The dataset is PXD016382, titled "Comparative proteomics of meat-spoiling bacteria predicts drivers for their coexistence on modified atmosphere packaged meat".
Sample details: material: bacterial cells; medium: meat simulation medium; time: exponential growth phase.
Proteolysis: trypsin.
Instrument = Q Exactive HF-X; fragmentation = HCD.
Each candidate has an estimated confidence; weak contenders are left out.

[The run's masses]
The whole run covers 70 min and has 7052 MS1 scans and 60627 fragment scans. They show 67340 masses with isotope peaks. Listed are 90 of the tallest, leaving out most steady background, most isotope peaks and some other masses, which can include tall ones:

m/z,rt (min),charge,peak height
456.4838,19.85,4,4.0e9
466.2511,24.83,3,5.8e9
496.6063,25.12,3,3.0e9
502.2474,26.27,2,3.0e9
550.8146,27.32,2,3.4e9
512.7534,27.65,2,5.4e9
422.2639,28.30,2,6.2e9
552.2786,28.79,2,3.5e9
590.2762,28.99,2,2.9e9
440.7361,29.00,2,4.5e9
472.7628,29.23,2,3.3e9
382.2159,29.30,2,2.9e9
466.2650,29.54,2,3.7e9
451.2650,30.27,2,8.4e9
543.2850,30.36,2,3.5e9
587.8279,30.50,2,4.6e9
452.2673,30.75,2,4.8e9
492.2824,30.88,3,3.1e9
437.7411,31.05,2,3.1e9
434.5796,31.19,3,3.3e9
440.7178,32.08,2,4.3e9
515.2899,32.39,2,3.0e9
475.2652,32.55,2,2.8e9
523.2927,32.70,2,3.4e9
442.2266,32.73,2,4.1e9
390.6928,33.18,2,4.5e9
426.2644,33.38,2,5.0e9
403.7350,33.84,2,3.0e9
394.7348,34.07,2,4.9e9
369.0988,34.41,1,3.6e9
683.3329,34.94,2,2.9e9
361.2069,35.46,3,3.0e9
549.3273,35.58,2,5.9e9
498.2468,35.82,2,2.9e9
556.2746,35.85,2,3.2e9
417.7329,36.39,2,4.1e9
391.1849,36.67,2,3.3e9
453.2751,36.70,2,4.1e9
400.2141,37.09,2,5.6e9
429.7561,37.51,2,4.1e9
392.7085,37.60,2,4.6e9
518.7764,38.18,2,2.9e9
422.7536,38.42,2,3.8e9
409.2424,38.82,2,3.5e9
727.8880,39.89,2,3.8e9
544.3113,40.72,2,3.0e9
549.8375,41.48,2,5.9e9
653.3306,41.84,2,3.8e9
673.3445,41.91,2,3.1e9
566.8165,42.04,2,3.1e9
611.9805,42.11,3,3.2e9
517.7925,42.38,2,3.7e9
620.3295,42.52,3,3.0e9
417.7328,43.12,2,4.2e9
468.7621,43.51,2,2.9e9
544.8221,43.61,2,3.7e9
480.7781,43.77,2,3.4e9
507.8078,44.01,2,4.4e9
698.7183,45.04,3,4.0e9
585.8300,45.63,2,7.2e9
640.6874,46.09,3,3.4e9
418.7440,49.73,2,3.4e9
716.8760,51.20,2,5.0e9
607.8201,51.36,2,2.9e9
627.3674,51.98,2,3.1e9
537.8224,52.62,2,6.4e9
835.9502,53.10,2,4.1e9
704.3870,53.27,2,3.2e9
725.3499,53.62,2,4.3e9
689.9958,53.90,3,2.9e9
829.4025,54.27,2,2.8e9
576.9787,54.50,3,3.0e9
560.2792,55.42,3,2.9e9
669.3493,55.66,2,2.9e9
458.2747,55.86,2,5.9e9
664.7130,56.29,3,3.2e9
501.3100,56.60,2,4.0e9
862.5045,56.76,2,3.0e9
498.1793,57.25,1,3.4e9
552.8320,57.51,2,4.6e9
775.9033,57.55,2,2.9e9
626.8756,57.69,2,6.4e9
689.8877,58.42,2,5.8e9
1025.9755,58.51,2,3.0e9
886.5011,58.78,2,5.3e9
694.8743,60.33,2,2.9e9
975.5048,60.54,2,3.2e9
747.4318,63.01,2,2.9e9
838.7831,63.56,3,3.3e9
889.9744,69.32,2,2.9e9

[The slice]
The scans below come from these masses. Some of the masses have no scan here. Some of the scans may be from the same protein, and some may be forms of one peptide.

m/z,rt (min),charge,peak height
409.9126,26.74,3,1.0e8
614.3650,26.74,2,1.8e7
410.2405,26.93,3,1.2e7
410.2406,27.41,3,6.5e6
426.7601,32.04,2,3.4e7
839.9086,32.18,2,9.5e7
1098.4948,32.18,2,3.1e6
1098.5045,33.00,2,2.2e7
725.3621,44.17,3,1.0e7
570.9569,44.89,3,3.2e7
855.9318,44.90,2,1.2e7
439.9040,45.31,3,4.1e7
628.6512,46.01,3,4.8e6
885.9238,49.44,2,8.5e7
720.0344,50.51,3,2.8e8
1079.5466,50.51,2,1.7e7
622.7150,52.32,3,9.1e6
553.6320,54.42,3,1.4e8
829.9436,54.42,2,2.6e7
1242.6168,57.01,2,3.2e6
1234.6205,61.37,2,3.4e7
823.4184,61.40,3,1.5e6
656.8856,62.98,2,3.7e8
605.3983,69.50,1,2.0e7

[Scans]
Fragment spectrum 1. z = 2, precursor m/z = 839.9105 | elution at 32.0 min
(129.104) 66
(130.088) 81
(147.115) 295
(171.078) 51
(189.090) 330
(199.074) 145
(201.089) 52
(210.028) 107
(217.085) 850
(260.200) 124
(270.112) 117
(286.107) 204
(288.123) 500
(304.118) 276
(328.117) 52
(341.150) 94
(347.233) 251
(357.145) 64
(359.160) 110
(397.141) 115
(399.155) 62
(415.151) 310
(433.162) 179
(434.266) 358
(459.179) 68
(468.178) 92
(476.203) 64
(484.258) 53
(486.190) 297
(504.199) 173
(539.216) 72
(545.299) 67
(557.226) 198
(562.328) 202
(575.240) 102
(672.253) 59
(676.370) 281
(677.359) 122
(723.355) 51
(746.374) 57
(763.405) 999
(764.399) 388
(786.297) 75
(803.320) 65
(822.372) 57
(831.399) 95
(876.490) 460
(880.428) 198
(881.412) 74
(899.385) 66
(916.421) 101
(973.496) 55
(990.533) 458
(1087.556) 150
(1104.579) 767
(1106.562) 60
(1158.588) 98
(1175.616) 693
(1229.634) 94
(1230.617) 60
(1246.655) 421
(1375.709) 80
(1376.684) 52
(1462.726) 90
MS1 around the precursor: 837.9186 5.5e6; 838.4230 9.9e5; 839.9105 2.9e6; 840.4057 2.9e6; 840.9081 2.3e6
Peak annotations: 147.12 (y1+ +K), 260.20 (y2+ +L), 347.23 (y3+ +S), 434.27 (y4+ +S), 562.33 (y5+ +Q), 676.37 (y6+ +N), 763.41 (y7+ +S), 876.49 (y8+ +L), 990.53 (y9+ +N), 1104.58 (y10+ +N), 1175.62 (y11+ +A), 1246.66 (y12+ +A), 1375.71 (y13+ +E), 1462.73 (y14+ +S), 217.09 (b2+ +SE), 304.12 (b3+ +S), 433.16 (b4+ +E), 504.20 (b5+ +A), 575.24 (b6+ +A), 803.32 (b8+ +NN), 916.42 (b9+ +L), 129.10 (y1-H2O+), 130.09 (y1-NH3+), 545.30 (y5-NH3+), 746.37 (y7-NH3+), 1087.56 (y10-NH3+), 1158.59 (y11-NH3+), 1229.63 (y12-NH3+), 723.36 (y14-NH3++), 199.07 (b2-H2O+), 286.11 (b3-H2O+), 415.15 (b4-H2O+), 486.19 (b5-H2O+), 557.23 (b6-H2O+), 672.25 (b7-NH3+), 786.30 (b8-NH3+), 899.39 (b9-NH3+), 189.09 (a2+), 476.20 (a5+), 831.40 (precursor-NH3++), 201.09 (EA internal), 270.11 (SEA-H2O internal), 288.12 (SEA internal), 359.16 (SEAA internal)
Peptide call: SESEAANNLSNQSSLK (99%)
Protein: Transcription termination/antitermination protein NusA (nusA, A0AB35FXI8)

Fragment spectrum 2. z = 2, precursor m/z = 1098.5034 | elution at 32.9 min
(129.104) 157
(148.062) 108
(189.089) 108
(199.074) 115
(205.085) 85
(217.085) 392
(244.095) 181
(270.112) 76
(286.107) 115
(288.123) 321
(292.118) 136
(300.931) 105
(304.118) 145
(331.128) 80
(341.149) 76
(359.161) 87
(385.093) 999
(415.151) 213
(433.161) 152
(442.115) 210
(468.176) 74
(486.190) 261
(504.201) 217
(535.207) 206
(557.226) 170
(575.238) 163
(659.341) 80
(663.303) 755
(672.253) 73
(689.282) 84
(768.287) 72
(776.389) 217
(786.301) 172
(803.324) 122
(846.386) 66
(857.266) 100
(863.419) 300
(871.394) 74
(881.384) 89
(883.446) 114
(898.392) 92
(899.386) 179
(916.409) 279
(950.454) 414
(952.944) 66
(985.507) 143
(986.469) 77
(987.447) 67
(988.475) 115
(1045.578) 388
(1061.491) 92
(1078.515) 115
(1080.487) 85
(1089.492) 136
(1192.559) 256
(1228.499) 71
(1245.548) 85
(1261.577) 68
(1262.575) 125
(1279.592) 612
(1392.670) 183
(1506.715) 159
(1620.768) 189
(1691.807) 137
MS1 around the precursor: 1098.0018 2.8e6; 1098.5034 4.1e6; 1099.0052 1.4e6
Peak annotations: 148.06 (y1+ +E), 205.09 (y2+ +G), 292.12 (y3+ +S), 535.21 (y5+ +NE), 663.30 (y6+ +K), 776.39 (y7+ +L), 863.42 (y8+ +S), 950.45 (y9+ +S), 1078.52 (y10+ +Q), 1192.56 (y11+ +N), 1279.59 (y12+ +S), 1392.67 (y13+ +L), 1506.72 (y14+ +N), 1620.77 (y15+ +N), 1691.81 (y16+ +A), 217.09 (b2+ +SE), 304.12 (b3+ +S), 433.16 (b4+ +E), 504.20 (b5+ +A), 575.24 (b6+ +A), 689.28 (b7+ +N), 803.32 (b8+ +N), 916.41 (b9+ +L), 1245.55 (b12+ +SNQ), 1061.49 (y10-NH3+), 1261.58 (y12-H2O+), 1262.58 (y12-NH3+), 199.07 (b2-H2O+), 286.11 (b3-H2O+), 415.15 (b4-H2O+), 486.19 (b5-H2O+), 557.23 (b6-H2O+), 672.25 (b7-NH3+), 786.30 (b8-NH3+), 899.39 (b9-NH3+), 987.45 (b19-NH3++), 189.09 (a2+), 1089.49 (precursor-NH3++), 244.10 (NE internal), 270.11 (SEA-H2O internal), 288.12 (SEA internal), 331.13 (NES internal), 359.16 (SEAA internal)
Peptide call: SESEAANNLSNQSSLKNESGE via the M+1 peak (99%)
Protein: Transcription termination/antitermination protein NusA (nusA, A0AB35FXI8)

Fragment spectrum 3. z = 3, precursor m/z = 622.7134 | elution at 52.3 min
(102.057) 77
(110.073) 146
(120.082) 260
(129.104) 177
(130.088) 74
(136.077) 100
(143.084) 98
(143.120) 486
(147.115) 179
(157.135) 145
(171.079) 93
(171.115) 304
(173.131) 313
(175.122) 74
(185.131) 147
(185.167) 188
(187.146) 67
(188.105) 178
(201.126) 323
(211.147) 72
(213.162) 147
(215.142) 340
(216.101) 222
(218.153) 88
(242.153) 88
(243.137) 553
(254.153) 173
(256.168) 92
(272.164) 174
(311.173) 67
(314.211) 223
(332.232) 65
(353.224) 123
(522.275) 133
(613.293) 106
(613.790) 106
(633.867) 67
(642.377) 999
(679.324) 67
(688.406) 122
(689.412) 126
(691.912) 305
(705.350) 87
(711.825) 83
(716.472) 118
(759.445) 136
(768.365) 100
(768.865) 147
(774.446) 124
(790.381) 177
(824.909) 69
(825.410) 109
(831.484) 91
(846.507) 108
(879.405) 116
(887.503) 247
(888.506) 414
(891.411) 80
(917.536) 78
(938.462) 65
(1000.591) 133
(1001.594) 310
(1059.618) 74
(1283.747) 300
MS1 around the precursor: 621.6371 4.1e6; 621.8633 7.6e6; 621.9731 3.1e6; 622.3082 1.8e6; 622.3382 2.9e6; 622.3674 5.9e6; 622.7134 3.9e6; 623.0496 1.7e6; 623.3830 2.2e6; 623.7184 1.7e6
Peak annotations: 147.12 (y1+ +K), 332.23 (y3+ +GK), 716.47 (y7+), 1283.75 (y12+), 642.38 (y12++), 691.91 (y13++ +V), 171.12 (b2+ +AV), 272.16 (b3+ +T), 129.10 (y1-H2O+), 130.09 (y1-NH3+), 633.87 (y12-NH3++), 254.15 (b3-H2O+), 353.22 (b4-H2O+), 143.12 (a2+), 242.15 (AIG internal), 314.21 (TVI internal)
Peptide call: AVTVIVPDNQLSLAIGKK (90%)
Protein: Transcription termination/antitermination protein NusA (nusA, A0AB35FXI8)
Likely also present: IEIGAASLELAR, 2+, precursor 621.87. Ions: 175.12 (y1+), 243.14 (b2+), 688.41 (y6+), 759.45 (y7+), 887.50 (y9+), 1000.59 (y10+)

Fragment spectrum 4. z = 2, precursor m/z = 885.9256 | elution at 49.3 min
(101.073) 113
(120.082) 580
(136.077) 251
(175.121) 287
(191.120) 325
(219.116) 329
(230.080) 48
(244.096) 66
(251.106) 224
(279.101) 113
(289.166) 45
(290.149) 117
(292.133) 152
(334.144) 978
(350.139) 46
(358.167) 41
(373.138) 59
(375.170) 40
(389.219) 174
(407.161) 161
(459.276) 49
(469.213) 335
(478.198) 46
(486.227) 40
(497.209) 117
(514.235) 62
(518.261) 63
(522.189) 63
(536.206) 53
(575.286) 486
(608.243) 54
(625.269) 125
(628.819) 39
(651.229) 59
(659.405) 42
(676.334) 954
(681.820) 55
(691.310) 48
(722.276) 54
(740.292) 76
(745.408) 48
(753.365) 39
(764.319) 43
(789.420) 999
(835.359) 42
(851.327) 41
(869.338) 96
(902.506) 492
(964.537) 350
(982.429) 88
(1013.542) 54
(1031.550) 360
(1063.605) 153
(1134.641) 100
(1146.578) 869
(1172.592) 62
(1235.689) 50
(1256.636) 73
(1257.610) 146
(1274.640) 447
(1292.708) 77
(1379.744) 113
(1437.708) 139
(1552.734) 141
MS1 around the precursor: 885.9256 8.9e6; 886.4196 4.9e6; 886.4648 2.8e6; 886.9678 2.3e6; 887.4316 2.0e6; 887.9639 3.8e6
Peak annotations: 175.12 (y1+ +R), 290.15 (y2+ +D), 389.22 (y3+ +V), 518.26 (y4+ +E), 575.29 (y5+ +G), 676.33 (y6+ +T), 789.42 (y7+ +I), 902.51 (y8+ +I), 1031.55 (y9+ +E), 1146.58 (y10+ +D), 1274.64 (y11+ +Q), 1437.71 (y12+ +Y), 1552.73 (y13+ +D), 219.12 (b2+ +FA), 334.14 (b3+ +D), 497.21 (b4+ +Y), 625.27 (b5+ +Q), 740.29 (b6+ +D), 869.34 (b7+ +E), 982.43 (b8+ +I), 1013.54 (y9-H2O+), 1256.64 (y11-H2O+), 1257.61 (y11-NH3+), 628.82 (y11-H2O++), 608.24 (b5-NH3+), 851.33 (b7-H2O+), 191.12 (a2+), 469.21 (a4+), 244.10 (QD internal), 251.11 (DY-CO internal), 279.10 (DY internal), 292.13 (YQ internal), 350.14 (ADY internal), 358.17 (DEI internal), 373.14 (QDE internal), 407.16 (DYQ internal), 478.20 (ADYQ internal), 486.23 (QDEI internal), 522.19 (DYQD internal), 536.21 (YQDE internal), 101.07 (imm Q), 120.08 (imm F), 136.08 (imm Y)
Peptide call: FADYQDEIITGEVDR (99%)
Protein: Transcription termination/antitermination protein NusA (nusA, A0AB35FXI8)
Likely also present: YTQSGTAVGTFSLAVNR, 2+, precursor 886.46. Ions: 289.17 (y2+), 459.28 (y4+), 964.54 (y9+), 1063.61 (y10+), 1134.64 (y11+), 1235.69 (y12+), 1292.71 (y13+), 1379.74 (y14+)

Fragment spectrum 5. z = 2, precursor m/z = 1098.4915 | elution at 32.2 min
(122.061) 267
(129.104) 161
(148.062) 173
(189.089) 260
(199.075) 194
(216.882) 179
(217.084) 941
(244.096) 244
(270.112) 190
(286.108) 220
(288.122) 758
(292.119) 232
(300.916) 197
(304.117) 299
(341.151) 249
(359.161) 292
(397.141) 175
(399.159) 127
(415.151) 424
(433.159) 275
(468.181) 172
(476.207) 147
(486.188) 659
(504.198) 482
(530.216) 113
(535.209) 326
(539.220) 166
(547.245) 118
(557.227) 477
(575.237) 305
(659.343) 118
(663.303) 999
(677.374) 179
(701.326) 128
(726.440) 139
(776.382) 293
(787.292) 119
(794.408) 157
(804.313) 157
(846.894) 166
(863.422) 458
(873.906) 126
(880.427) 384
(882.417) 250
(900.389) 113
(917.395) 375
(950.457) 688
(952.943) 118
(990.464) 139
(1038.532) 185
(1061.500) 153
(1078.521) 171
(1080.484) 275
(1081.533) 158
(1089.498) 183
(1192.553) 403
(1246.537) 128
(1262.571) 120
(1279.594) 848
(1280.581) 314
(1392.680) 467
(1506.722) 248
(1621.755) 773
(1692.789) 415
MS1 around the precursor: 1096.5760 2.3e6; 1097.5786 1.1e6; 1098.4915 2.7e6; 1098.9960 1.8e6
Compared with scan 1, this peptide measures about 517.16 Da heavier. Recurring here: that scan's b2+, b3+, b4+, b5+ and b6+. Shifted by that mass: scan 1's y10+ to 1621.76 (y15+ here), y11+ to 1692.79 (y16+ here).
Peak annotations: 148.06 (y1+ +E), 292.12 (y3+ +SG), 535.21 (y5+ +NE), 663.30 (y6+ +K), 776.38 (y7+ +L), 863.42 (y8+ +S), 950.46 (y9+ +S), 1078.52 (y10+ +Q), 1192.55 (y11+ +N), 1279.59 (y12+ +S), 1392.68 (y13+ +L), 1506.72 (y14+ +N), 1621.76 (y15+ +N[+0.9840]), 1692.79 (y16+ +A), 846.89 (y16++), 882.42 (y17++ +A), 990.46 (y19++ +SE), 217.08 (b2+ +SE), 304.12 (b3+ +S), 433.16 (b4+ +E), 504.20 (b5+ +A), 575.24 (b6+ +A), 804.31 (b8+ +N[+0.9840]N), 917.40 (b9+ +L), 1246.54 (b12+ +SNQ), 952.94 (b18++), 1061.50 (y10-NH3+), 1262.57 (y12-NH3+), 873.91 (y17-NH3++), 199.08 (b2-H2O+), 286.11 (b3-H2O+), 415.15 (b4-H2O+), 486.19 (b5-H2O+), 557.23 (b6-H2O+), 787.29 (b8-NH3+), 189.09 (a2+), 476.21 (a5+), 547.25 (a6+), 1089.50 (precursor-H2O++), 244.10 (NE internal), 270.11 (SEA-H2O internal), 288.12 (SEA internal), 359.16 (SEAA internal)
Peptide call: SESEAAN[+0.9840]NLSNQSSLKNESGE (85%); alternatively SESEAANN[+0.9840]LSNQSSLKNESGE (10%)
Positional isomers that this scan does not fully resolve.
Protein: Transcription termination/antitermination protein NusA (nusA, A0AB35FXI8)

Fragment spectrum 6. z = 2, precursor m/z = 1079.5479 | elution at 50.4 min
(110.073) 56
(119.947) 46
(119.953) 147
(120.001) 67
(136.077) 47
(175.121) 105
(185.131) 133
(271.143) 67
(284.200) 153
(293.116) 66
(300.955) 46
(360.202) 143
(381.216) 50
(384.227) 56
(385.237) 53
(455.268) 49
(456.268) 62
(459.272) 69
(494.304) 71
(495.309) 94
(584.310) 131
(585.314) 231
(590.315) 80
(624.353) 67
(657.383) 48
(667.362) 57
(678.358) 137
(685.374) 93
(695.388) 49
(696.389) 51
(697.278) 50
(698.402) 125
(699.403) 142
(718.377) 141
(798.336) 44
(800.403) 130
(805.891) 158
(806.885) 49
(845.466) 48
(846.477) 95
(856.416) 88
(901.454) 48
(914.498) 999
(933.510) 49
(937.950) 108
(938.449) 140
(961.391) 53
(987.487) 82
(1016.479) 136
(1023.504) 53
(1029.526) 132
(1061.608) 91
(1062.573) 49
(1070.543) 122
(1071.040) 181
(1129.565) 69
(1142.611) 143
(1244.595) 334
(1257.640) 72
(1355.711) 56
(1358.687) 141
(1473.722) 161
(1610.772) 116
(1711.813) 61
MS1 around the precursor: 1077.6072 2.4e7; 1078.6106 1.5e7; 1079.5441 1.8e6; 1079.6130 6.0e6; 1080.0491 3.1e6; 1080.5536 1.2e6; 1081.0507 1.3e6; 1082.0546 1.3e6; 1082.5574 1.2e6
Peak annotations: 175.12 (y1+ +R), 360.20 (y3+ +GQ), 459.27 (y4+ +V), 590.32 (y5+ +M), 718.38 (y7+ +GA), 914.50 (y9+ +PV), 1029.53 (y10+ +D), 1142.61 (y11+ +L), 1257.64 (y12+ +D), 1358.69 (y13+ +T), 1473.72 (y14+ +D), 1610.77 (y15+ +H), 805.89 (y15++), 1711.81 (y16+ +T), 856.42 (y16++), 937.95 (y17++ +Y), 987.49 (y18++ +V), 185.13 (b2+ +IA), 284.20 (b3+ +V), 685.37 (b6+ +YTH), 800.40 (b7+ +D), 901.45 (b8+ +T), 1016.48 (b9+ +D), 1129.57 (b10+ +L), 1244.60 (b11+ +D), 667.36 (b6-H2O+), 657.38 (a6+), 1070.54 (precursor-H2O++), 1071.04 (precursor-NH3++), 110.07 (imm H), 136.08 (imm Y), 938.45 (y17++ 13C)
Peptide call: IAVYTHDTDLDPVGAMVGQR (99%)
Protein: Transcription termination/antitermination protein NusA (nusA, A0AB35FXI8)

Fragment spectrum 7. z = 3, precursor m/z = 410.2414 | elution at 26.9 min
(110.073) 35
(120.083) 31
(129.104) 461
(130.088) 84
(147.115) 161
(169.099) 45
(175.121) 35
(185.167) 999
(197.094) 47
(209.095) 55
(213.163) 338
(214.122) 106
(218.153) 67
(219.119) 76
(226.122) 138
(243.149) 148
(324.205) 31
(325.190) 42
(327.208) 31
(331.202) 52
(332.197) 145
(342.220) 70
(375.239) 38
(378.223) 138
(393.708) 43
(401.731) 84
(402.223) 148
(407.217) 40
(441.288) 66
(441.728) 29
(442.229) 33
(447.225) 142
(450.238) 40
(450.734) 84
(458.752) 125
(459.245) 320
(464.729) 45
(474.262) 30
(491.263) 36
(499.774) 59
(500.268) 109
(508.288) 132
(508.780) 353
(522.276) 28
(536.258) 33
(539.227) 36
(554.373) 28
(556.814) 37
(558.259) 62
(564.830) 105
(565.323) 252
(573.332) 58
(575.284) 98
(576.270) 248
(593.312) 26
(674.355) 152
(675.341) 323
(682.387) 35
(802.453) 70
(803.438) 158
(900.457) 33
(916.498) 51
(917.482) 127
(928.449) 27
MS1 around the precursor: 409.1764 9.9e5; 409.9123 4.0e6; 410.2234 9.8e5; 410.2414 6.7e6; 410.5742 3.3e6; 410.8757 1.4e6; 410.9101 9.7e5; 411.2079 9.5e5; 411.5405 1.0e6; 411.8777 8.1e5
Peak annotations: 147.12 (y1+ +K), 218.15 (y2+ +A), 332.20 (y3+ +N), 447.23 (y4+ +N[+0.9840]), 576.27 (y5+ +E), 675.34 (y6+ +V), 803.44 (y7+ +K), 402.22 (y7++), 917.48 (y8+ +N), 459.25 (y8++), 508.78 (y9++ +V), 565.32 (y10++ +L), 213.16 (b2+ +VL), 554.37 (b5+ +VNK), 129.10 (y1-H2O+), 130.09 (y1-NH3+), 558.26 (y5-H2O+), 393.71 (y7-NH3++), 900.46 (y8-NH3+), 450.24 (y8-H2O++), 450.73 (y8-NH3++), 499.77 (y9-H2O++), 500.27 (y9-NH3++), 556.81 (y10-NH3++), 185.17 (a2+), 214.12 (VN internal), 243.15 (NK internal), 327.21 (LVN internal), 342.22 (VNK internal), 441.29 (VNKV internal)
Peptide call: VLVNKVEN[+0.9840]NAK (95%)
Protein: Transcription termination/antitermination protein NusA (nusA, A0AB35FXI8)

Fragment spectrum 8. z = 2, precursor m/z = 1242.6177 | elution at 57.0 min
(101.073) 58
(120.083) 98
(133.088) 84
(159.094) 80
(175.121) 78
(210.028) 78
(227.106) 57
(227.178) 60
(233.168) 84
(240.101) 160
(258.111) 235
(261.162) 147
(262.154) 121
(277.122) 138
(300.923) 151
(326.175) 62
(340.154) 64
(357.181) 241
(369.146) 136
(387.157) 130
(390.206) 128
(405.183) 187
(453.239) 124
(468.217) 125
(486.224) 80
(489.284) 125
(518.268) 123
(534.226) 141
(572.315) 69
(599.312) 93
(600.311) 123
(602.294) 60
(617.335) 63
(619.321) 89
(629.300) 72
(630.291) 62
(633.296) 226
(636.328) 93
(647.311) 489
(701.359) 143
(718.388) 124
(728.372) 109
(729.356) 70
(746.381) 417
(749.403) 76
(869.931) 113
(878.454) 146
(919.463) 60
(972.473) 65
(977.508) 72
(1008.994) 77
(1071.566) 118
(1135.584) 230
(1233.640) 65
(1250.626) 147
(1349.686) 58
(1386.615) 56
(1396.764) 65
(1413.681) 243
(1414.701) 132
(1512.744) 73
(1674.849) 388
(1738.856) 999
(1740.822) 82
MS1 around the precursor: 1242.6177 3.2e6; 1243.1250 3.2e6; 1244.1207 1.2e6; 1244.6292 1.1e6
Peak annotations: 175.12 (y1+ +R), 262.15 (y2+ +S), 489.28 (y4+ +NI), 636.33 (y5+ +M[+15.9949]), 749.40 (y6+ +I), 878.45 (y7+ +E), 977.51 (y8+ +V), 1135.58 (y10+ +GT), 1250.63 (y11+ +D), 1413.68 (y12+ +Y), 1512.74 (y13+ +V), 1738.86 (y15+ +PE), 869.93 (y15++), 919.46 (y16++ +V), 261.16 (b2+ +LF), 390.21 (b3+ +E), 518.27 (b4+ +Q), 647.31 (b5+ +E), 746.38 (b6+ +V), 972.47 (b8+ +PE), 1349.69 (y12-CH4SO+), 1674.85 (y15-CH4SO+), 629.30 (b5-H2O+), 630.29 (b5-NH3+), 728.37 (b6-H2O+), 729.36 (b6-NH3+), 233.17 (a2+), 718.39 (a6+), 227.11 (PE internal), 240.10 (EQ-H2O internal), 258.11 (EQ internal), 277.12 (FE internal), 326.18 (EVP internal), 357.18 (QEV internal), 369.15 (EQE-H2O internal), 387.16 (EQE internal), 405.18 (FEQ internal), 486.22 (EQEV internal), 534.23 (FEQE internal), 101.07 (imm Q), 120.08 (imm F)
Peptide call: LFEQEVPEVYDGTVEIM[+15.9949]NISR (99%)
Protein: Transcription termination/antitermination protein NusA (nusA, A0AB35FXI8)

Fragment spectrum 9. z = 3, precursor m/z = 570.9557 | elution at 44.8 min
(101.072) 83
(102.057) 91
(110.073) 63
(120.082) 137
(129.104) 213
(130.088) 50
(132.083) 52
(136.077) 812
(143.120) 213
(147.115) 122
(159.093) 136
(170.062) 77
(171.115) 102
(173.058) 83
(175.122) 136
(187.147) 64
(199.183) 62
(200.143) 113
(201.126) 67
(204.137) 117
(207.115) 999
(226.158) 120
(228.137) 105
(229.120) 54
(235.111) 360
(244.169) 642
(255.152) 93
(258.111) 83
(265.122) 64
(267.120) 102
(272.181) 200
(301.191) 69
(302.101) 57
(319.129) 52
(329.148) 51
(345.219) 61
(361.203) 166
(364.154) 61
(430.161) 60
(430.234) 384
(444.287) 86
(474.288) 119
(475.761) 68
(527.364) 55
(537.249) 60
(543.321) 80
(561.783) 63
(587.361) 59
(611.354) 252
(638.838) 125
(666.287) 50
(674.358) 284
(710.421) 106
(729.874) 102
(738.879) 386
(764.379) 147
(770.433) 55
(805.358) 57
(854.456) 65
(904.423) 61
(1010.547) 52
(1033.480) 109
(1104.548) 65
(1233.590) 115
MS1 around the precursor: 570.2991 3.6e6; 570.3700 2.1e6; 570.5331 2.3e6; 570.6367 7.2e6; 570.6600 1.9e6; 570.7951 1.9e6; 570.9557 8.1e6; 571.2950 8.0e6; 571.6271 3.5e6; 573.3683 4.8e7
Peak annotations: 147.12 (y1+ +K), 244.17 (y2+ +P), 345.22 (y3+ +T), 444.29 (y4+ +V), 638.84 (y11++), 674.36 (y12++ +A), 738.88 (y13++ +E), 235.11 (b2+ +AY), 364.15 (b3+ +E), 129.10 (y1-H2O+), 130.09 (y1-NH3+), 226.16 (y2-H2O+), 729.87 (y13-H2O++), 207.12 (a2+), 173.06 (GD internal), 201.13 (VT internal), 258.11 (EAG internal), 302.10 (GDE internal), 102.06 (imm E), 120.08 (imm F), 136.08 (imm Y)
Peptide call: AYEAGDEIRFDVTPK (99%)
Protein: Transcription termination/antitermination protein NusA (nusA, A0AB35FXI8)

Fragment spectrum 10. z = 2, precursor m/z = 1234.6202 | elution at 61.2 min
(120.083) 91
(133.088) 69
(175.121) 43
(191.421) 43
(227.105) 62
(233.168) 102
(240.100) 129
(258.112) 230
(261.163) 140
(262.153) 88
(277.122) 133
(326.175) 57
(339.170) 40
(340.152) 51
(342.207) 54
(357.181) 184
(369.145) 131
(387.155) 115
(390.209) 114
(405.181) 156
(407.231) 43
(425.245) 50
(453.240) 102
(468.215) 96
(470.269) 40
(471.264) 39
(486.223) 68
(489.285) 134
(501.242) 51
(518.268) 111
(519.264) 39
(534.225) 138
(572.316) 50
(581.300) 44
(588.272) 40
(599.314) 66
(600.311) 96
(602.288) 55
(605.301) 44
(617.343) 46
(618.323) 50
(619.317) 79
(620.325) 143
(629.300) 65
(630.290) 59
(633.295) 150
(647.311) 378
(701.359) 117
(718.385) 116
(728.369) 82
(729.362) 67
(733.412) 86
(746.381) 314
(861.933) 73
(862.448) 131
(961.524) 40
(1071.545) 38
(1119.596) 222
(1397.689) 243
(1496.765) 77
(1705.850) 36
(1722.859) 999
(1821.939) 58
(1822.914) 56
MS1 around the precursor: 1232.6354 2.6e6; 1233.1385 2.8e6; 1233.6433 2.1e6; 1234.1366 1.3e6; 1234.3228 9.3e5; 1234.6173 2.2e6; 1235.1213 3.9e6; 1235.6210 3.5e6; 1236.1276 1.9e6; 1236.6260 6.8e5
Compared with scan 8, this peptide measures about 15.99 Da lighter. The peaks in common include scan 8's b2+, b3+, b4+, b5+, b6+, y1+, y2+ and y4+. Shifted by that mass: scan 8's y5+ to 620.33, y6+ to 733.41, y7+ to 862.45, y8+ to 961.52, y10+ to 1119.60.
Peak annotations: 175.12 (y1+ +R), 262.15 (y2+ +S), 489.29 (y4+ +NI), 620.33 (y5+ +M), 733.41 (y6+ +I), 862.45 (y7+ +E), 961.52 (y8+ +V), 1119.60 (y10+ +GT), 1397.69 (y12+ +YD), 1496.77 (y13+ +V), 1722.86 (y15+ +PE), 861.93 (y15++), 1821.94 (y16+ +V), 261.16 (b2+ +LF), 390.21 (b3+ +E), 518.27 (b4+ +Q), 647.31 (b5+ +E), 746.38 (b6+ +V), 1071.55 (b9+ +PEV), 501.24 (b4-NH3+), 629.30 (b5-H2O+), 630.29 (b5-NH3+), 728.37 (b6-H2O+), 233.17 (a2+), 619.32 (a5+), 718.39 (a6+), 227.11 (PE internal), 240.10 (EQ-H2O internal), 258.11 (EQ internal), 277.12 (FE internal), 326.18 (EVP internal), 339.17 (QEV-H2O internal), 342.21 (VEI internal), 357.18 (QEV internal), 369.15 (EQE-H2O internal), 387.16 (EQE internal), 405.18 (FEQ internal), 425.25 (VPEV internal), 486.22 (EQEV internal), 534.23 (FEQE internal), 120.08 (imm F)
Peptide call: LFEQEVPEVYDGTVEIMNISR (99%)
Protein: Transcription termination/antitermination protein NusA (nusA, A0AB35FXI8)

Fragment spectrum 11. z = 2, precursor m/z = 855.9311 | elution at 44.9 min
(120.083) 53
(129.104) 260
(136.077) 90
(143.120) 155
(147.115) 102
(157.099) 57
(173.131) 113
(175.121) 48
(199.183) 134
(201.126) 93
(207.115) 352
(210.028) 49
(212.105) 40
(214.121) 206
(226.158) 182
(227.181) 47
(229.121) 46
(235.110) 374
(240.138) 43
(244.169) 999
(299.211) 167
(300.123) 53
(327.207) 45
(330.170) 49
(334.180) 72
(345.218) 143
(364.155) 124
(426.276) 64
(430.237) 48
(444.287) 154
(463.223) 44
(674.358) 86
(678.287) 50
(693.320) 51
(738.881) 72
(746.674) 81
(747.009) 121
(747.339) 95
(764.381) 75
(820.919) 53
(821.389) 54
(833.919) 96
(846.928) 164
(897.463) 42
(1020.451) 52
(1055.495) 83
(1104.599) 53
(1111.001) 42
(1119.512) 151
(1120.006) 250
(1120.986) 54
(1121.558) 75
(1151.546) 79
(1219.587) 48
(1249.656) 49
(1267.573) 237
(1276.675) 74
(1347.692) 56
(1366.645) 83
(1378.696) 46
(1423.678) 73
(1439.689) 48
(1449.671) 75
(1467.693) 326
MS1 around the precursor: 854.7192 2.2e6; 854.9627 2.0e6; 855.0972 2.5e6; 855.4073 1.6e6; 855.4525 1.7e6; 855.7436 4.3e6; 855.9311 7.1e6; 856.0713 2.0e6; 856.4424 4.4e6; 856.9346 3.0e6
Same neutral mass as scan 9, at another charge and at about the same time. Shared peaks include that scan's b2+, b3+, y1+, y2+, y3+, y4+, y12++ and y13++.
Peak annotations: 147.12 (y1+ +K), 244.17 (y2+ +P), 345.22 (y3+ +T), 444.29 (y4+ +V), 1276.68 (y11+), 674.36 (y12++ +A), 738.88 (y13++ +E), 235.11 (b2+ +AY), 364.16 (b3+ +E), 1267.57 (b11+), 1366.65 (b12+ +V), 1467.69 (b13+ +T), 129.10 (y1-H2O+), 226.16 (y2-H2O+), 327.21 (y3-H2O+), 426.28 (y4-H2O+), 1449.67 (b13-H2O+), 207.12 (a2+), 1439.69 (a13+), 846.93 (precursor-H2O++), 173.13 (VT-CO internal), 201.13 (VT internal), 463.22 (FDVT internal), 120.08 (imm F), 136.08 (imm Y)
Peptide call: AYEAGDEIRFDVTPK (99%)
Protein: Transcription termination/antitermination protein NusA (nusA, A0AB35FXI8)

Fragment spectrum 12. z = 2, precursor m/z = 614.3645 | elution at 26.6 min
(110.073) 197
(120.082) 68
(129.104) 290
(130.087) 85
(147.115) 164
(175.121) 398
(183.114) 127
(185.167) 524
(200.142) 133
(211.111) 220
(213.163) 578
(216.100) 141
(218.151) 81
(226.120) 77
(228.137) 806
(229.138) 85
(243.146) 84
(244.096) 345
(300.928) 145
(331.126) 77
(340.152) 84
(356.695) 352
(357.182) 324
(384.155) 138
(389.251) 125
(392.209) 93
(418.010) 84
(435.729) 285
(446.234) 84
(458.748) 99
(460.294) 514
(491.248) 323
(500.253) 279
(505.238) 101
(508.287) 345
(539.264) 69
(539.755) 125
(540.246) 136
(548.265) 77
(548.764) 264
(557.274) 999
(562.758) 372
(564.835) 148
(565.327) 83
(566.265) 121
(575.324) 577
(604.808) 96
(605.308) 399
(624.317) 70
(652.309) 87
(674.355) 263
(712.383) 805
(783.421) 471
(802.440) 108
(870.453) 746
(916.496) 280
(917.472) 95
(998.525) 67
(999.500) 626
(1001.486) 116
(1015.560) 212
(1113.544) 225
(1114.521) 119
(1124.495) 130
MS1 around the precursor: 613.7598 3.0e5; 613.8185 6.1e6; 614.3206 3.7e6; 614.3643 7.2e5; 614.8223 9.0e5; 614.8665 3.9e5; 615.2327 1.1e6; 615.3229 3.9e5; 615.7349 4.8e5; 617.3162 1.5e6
Compared with scan 7, this peptide measures about 0.99 Da lighter. Recurring here: scan 7's b2+, y1+ and y2+. Moved by the same mass, divided by the ion's charge: scan 7's y4+ to 446.23, y6+ to 674.36, y7+ to 802.44, y8+ to 916.50, y8++ to 458.75.
Peak annotations: 147.12 (y1+ +K), 218.15 (y2+ +A), 446.23 (y4+ +NN), 674.36 (y6+ +VE), 802.44 (y7+ +K), 916.50 (y8+ +N), 458.75 (y8++), 1015.56 (y9+ +V), 508.29 (y9++), 564.84 (y10++ +L), 213.16 (b2+ +VL), 129.10 (y1-H2O+), 130.09 (y1-NH3+), 200.14 (y2-H2O+), 557.27 (y5-H2O+), 998.53 (y9-NH3+), 185.17 (a2+)
Peptide call: VLVNKVENNAK (99%)
Protein: Transcription termination/antitermination protein NusA (nusA, A0AB35FXI8)
Likely also present: INESAHDATLR, 2+, precursor 613.82. Ions: 175.12 (y1+), 228.14 (b2+), 357.18 (b3+), 389.25 (y3+), 460.29 (y4+), 575.32 (y5+), 652.31 (b6+), 712.38 (y6+), 783.42 (y7+), 870.45 (y8+), 999.50 (y9+), 1113.54 (y10+)

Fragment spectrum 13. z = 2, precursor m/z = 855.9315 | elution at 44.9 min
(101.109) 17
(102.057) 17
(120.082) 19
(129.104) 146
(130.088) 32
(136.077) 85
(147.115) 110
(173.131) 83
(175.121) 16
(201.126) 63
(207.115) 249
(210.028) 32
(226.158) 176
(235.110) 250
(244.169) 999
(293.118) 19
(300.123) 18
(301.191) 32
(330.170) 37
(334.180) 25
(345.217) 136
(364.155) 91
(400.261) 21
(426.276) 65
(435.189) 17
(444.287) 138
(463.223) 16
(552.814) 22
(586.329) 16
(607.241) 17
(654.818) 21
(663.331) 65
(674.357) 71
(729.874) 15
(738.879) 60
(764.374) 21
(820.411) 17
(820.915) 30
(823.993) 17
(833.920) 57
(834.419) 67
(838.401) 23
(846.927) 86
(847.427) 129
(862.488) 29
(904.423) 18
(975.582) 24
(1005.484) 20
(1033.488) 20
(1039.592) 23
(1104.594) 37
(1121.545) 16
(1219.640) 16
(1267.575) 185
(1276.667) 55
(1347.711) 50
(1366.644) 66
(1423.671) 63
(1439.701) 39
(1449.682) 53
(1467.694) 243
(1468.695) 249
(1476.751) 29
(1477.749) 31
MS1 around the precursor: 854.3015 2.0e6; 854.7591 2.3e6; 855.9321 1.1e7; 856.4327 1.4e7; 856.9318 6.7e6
The same precursor as scan 11 and at about the same time. Shared peaks include that scan's b13+, y1+, y2+, y3+, y4+, y11+, y12++ and y13++.
Peak annotations: 147.12 (y1+ +K), 244.17 (y2+ +P), 345.22 (y3+ +T), 444.29 (y4+ +V), 862.49 (y7+ +RFD), 975.58 (y8+ +I), 552.81 (y9++ +E), 1219.64 (y10+ +D), 1276.67 (y11+ +G), 1347.71 (y12+ +A), 674.36 (y12++), 1476.75 (y13+ +E), 738.88 (y13++), 820.41 (y14++ +Y), 235.11 (b2+ +AY), 364.16 (b3+ +E), 435.19 (b4+ +A), 607.24 (b6+ +GD), 1005.48 (b9+ +EIR), 1267.58 (b11+ +FD), 1366.64 (b12+ +V), 1467.69 (b13+ +T), 129.10 (y1-H2O+), 130.09 (y1-NH3+), 226.16 (y2-H2O+), 426.28 (y4-H2O+), 729.87 (y13-H2O++), 1449.68 (b13-H2O+), 207.12 (a2+), 1439.70 (a13+), 846.93 (precursor-H2O++), 173.13 (VT-CO internal), 201.13 (VT internal), 293.12 (YE internal), 463.22 (FDVT internal), 101.11 (imm K), 102.06 (imm E), 120.08 (imm F), 136.08 (imm Y), 820.92 (y14++ 13C), 847.43 (precursor-H2O++ 13C), 1468.70 (b13+ 13C), 1477.75 (y13+ 13C)
Peptide call: AYEAGDEIRFDVTPK (99%)
Protein: Transcription termination/antitermination protein NusA (nusA, A0AB35FXI8)

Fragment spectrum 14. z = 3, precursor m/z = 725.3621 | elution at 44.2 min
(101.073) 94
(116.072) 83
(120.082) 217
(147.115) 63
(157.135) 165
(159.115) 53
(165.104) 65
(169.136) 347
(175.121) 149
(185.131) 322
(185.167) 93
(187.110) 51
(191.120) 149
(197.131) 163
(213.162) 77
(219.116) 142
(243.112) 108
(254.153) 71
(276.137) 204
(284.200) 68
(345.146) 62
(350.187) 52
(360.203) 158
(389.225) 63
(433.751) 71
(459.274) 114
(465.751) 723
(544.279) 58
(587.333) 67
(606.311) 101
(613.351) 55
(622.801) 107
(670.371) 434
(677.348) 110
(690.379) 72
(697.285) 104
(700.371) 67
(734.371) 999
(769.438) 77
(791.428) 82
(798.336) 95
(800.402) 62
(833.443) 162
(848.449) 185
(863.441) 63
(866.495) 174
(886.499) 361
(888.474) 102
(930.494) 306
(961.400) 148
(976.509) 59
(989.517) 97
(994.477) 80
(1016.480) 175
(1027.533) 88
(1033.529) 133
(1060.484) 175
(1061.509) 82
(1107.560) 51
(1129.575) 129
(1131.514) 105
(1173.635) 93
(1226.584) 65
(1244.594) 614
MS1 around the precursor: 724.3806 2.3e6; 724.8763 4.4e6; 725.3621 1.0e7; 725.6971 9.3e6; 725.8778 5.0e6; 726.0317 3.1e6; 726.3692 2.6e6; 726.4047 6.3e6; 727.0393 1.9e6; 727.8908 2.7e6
Relative to scan 6, the neutral mass is about 15.98 Da heavier. Recurring here: that scan's b3+, b7+, b9+, b10+, b11+, y1+, y3+ and y4+. Shifted by that mass: that scan's y5+ to 606.31, y7+ to 734.37, y9+ to 930.49.
Peak annotations: 175.12 (y1+ +R), 360.20 (y3+ +GQ), 459.27 (y4+ +V), 606.31 (y5+ +M[+15.9949]), 677.35 (y6+ +A), 734.37 (y7+ +G), 833.44 (y8+ +V), 930.49 (y9+ +P), 465.75 (y9++), 185.13 (b2+ +IA), 284.20 (b3+ +V), 800.40 (b7+), 1016.48 (b9+ +TD), 1129.58 (b10+ +L), 1244.59 (b11+ +D), 622.80 (b11++), 613.35 (y6-CH4SO+), 670.37 (y7-CH4SO+), 769.44 (y8-CH4SO+), 866.50 (y9-CH4SO+), 433.75 (y9-CH4SO++), 1226.58 (b11-H2O+), 157.14 (a2+), 169.14 (PV-CO internal), 197.13 (PV internal), 254.15 (PVG internal), 101.07 (imm Q)
Peptide call: IAVYTHDTDLDPVGAM[+15.9949]VGQR (90%)
Protein: Transcription termination/antitermination protein NusA (nusA, A0AB35FXI8)
Likely also present: IVVYHATENLGGAGGFNQAVR, 3+, precursor 725.05. Ions: 213.16 (b2+), 587.33 (y5+), 791.43 (y7+), 848.45 (y8+), 976.51 (y10+), 1027.53 (b9+), 1033.53 (y11+)

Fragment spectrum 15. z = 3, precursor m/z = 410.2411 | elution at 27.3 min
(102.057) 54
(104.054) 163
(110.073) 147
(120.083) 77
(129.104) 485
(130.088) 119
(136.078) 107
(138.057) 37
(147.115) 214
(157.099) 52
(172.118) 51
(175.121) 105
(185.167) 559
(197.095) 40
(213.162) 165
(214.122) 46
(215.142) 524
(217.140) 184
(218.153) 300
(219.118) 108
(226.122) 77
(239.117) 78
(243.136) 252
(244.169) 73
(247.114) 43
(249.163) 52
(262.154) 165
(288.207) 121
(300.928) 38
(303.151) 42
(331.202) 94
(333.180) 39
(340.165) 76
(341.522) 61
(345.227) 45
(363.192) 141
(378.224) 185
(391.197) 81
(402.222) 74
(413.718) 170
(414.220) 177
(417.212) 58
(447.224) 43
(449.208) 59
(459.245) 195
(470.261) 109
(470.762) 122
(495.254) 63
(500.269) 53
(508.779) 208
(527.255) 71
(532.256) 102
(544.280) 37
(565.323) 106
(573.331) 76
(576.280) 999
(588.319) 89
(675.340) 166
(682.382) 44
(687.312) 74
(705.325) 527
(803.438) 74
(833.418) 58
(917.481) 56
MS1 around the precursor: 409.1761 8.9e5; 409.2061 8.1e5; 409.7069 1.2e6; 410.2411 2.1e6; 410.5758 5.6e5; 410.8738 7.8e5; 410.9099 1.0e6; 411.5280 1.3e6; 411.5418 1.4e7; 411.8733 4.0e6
The same precursor as scan 7 and at about the same time. A modification may sit on another residue here, which would move the fragments between the two sites. The peaks in common include scan 7's y4+, y6+, y7+, y7++, y8+, y8++, y9++ and y10++.
Peak annotations: 147.12 (y1+ +K), 218.15 (y2+ +A), 333.18 (y3+ +N[+0.9840]), 447.22 (y4+ +N), 675.34 (y6+ +VE), 803.44 (y7+ +K), 402.22 (y7++), 917.48 (y8+ +N), 459.25 (y8++), 508.78 (y9++ +V), 565.32 (y10++ +L), 213.16 (b2+ +VL), 129.10 (y1-H2O+), 130.09 (y1-NH3+), 500.27 (y9-NH3++), 185.17 (a2+), 102.06 (imm E)
Peptide call: VLVNKVENN[+0.9840]AK (90%); alternatively VLVNKVEN[+0.9840]NAK (5%)
Positional isomers that this scan does not fully resolve.
Protein: Transcription termination/antitermination protein NusA (nusA, A0AB35FXI8)

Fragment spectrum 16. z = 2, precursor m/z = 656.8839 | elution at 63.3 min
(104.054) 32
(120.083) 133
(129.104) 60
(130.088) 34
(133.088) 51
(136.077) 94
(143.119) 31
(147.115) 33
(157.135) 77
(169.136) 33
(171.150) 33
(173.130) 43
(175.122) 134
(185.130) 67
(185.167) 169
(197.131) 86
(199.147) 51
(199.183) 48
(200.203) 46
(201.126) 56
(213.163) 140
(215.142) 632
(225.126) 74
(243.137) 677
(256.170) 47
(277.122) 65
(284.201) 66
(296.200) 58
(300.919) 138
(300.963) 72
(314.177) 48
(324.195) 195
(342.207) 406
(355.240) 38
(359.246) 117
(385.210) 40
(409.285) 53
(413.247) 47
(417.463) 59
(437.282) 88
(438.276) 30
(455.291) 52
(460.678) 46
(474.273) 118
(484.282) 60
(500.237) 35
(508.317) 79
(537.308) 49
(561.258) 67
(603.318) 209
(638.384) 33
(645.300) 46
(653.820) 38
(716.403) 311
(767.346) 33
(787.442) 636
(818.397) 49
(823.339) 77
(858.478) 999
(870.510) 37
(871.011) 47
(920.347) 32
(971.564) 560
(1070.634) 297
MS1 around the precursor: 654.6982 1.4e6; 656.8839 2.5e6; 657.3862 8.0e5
Peak annotations: 175.12 (y1+ +R), 359.25 (y3+ +AL), 474.27 (y4+ +D), 603.32 (y5+ +E), 716.40 (y6+ +L), 787.44 (y7+ +A), 858.48 (y8+ +A), 971.56 (y9+ +I), 1070.63 (y10+ +V), 243.14 (b2+ +EI), 342.21 (b3+ +V), 455.29 (b4+ +I), 225.13 (b2-H2O+), 324.20 (b3-H2O+), 437.28 (b4-H2O+), 508.32 (b5-H2O+), 215.14 (a2+), 157.14 (IA-CO internal), 185.13 (IA internal), 185.17 (IV-CO internal), 213.16 (IV internal), 256.17 (IAA internal), 284.20 (VIA internal), 314.18 (ALE internal), 355.24 (VIAA internal), 385.21 (AALE internal)
Peptide call: EIVIAALEDALR (99%)
Protein: Transcription termination/antitermination protein NusA (nusA, A0AB35FXI8)

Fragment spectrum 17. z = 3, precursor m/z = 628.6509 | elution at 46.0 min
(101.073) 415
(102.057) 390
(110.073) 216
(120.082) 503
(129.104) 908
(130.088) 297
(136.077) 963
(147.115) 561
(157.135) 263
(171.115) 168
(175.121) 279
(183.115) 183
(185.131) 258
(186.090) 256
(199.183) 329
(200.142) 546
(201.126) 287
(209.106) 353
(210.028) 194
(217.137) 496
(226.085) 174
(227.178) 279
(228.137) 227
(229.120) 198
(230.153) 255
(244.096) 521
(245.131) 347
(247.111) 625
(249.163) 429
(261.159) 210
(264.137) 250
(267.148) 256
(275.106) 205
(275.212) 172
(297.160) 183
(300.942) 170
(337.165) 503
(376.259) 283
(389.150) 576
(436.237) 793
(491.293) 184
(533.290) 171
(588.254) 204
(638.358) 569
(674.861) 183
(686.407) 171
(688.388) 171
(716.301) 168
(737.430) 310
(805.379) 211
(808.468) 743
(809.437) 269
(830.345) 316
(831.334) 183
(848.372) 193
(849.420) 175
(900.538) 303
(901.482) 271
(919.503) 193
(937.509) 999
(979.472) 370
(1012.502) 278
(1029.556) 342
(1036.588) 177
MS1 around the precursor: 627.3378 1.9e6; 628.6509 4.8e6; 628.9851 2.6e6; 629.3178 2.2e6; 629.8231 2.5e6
Peak annotations: 147.12 (y1+ +K), 275.21 (y2+ +K), 376.26 (y3+ +T), 491.29 (y4+ +D), 638.36 (y5+ +F), 737.43 (y6+ +V), 808.47 (y7+ +A), 937.51 (y8+ +E), 1036.59 (y9+ +V), 848.37 (b7+), 129.10 (y1-H2O+), 130.09 (y1-NH3+), 919.50 (y8-H2O+), 275.11 (b2-NH3+), 389.15 (b3-NH3+), 588.25 (b5-H2O+), 830.35 (b7-H2O+), 831.33 (b7-NH3+), 101.07 (a1+), 264.14 (a2+), 102.06 (imm E), 120.08 (imm F), 136.08 (imm Y)
Peptide call: QYNAEQNVEAVFDTKK (99%)
Protein: Transcription termination/antitermination protein NusA (nusA, A0AB35FXI8)

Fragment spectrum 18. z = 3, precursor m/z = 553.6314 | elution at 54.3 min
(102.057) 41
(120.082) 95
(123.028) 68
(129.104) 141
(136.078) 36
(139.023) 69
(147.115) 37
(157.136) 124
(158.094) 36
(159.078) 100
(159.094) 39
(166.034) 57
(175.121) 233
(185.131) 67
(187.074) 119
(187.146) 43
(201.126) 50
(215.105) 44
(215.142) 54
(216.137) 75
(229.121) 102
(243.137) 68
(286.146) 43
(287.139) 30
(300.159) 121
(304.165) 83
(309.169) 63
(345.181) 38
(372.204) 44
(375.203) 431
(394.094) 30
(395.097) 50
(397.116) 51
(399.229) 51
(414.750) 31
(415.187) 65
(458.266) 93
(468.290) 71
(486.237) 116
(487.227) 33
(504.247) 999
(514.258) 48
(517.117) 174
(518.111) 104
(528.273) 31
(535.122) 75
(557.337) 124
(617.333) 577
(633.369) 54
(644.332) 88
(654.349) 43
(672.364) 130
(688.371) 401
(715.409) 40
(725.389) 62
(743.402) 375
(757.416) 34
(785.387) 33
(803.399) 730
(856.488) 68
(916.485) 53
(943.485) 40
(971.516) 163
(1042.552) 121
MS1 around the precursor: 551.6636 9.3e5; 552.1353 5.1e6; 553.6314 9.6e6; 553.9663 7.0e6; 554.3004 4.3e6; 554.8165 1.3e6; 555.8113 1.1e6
Peak annotations: 175.12 (y1+ +R), 304.17 (y2+ +E), 375.20 (y3+ +A), 504.25 (y4+ +E), 617.33 (y5+ +L), 309.17 (y5++), 688.37 (y6+ +A), 803.40 (y7+ +D), 916.49 (y8+ +L), 216.14 (b2+ +SK), 345.18 (b3+ +E), 458.27 (b4+ +L), 557.34 (b5+ +V), 672.36 (b6+ +D), 743.40 (b7+ +A), 372.20 (b7++), 856.49 (b8+ +L), 971.52 (b9+ +D), 1042.55 (b10+ +A), 158.09 (y1-NH3+), 287.14 (y2-NH3+), 486.24 (y4-H2O+), 785.39 (y7-H2O+), 654.35 (b6-H2O+), 725.39 (b7-H2O+), 715.41 (a7+), 157.14 (AL-CO internal), 159.08 (DA-CO internal), 185.13 (AL internal), 187.07 (DA internal), 201.13 (LD-CO internal), 215.11 (VD internal), 215.14 (EL-CO internal), 229.12 (LD internal), 243.14 (EL internal), 286.15 (VDA internal), 300.16 (DAL internal), 399.23 (LVDA internal), 415.19 (DALD internal), 102.06 (imm E)
Peptide call: SKELVDALDALEAER (98%)
Protein: Transcription termination/antitermination protein NusA (nusA, A0AB35FXI8)

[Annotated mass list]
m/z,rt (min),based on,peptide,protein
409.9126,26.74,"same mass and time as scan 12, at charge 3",VLVNKVENNAK,nusA
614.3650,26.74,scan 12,VLVNKVENNAK,nusA
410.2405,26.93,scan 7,VLVNKVEN[+0.9840]NAK,nusA
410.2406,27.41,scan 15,VLVNKVENN[+0.9840]AK (site uncertain),nusA
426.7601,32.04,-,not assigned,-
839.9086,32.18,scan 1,SESEAANNLSNQSSLK,nusA
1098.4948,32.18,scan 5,SESEAAN[+0.9840]NLSNQSSLKNESGE (site uncertain),nusA
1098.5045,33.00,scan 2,SESEAANNLSNQSSLKNESGE via the M+1 peak,nusA
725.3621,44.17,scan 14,IAVYTHDTDLDPVGAM[+15.9949]VGQR,nusA
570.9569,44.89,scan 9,AYEAGDEIRFDVTPK,nusA
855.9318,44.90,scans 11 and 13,AYEAGDEIRFDVTPK,nusA
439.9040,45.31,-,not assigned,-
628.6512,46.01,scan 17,QYNAEQNVEAVFDTKK,nusA
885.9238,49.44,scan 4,FADYQDEIITGEVDR,nusA
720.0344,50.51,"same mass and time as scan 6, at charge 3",IAVYTHDTDLDPVGAMVGQR,nusA
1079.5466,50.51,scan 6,IAVYTHDTDLDPVGAMVGQR,nusA
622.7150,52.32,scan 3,AVTVIVPDNQLSLAIGKK,nusA
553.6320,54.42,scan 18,SKELVDALDALEAER,nusA
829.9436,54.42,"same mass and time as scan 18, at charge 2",SKELVDALDALEAER,nusA
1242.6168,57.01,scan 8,LFEQEVPEVYDGTVEIM[+15.9949]NISR,nusA
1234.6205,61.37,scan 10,LFEQEVPEVYDGTVEIMNISR,nusA
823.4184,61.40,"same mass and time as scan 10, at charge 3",LFEQEVPEVYDGTVEIMNISR,nusA
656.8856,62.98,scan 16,EIVIAALEDALR,nusA
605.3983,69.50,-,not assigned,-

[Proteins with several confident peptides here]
- Scans 1, 2, 3, 4, 5, 6, 7, 8, 9, 10, 11, 12, 13, 14, 15, 16, 17 and 18: 11 peptides of Transcription termination/antitermination protein NusA (nusA, A0AB35FXI8). These scans cover residues 2-16, 21-32, 38-53, 88-102, 132-146, 183-193, 210-230, 238-257, 307-324 and 343-363 of its 363 residues.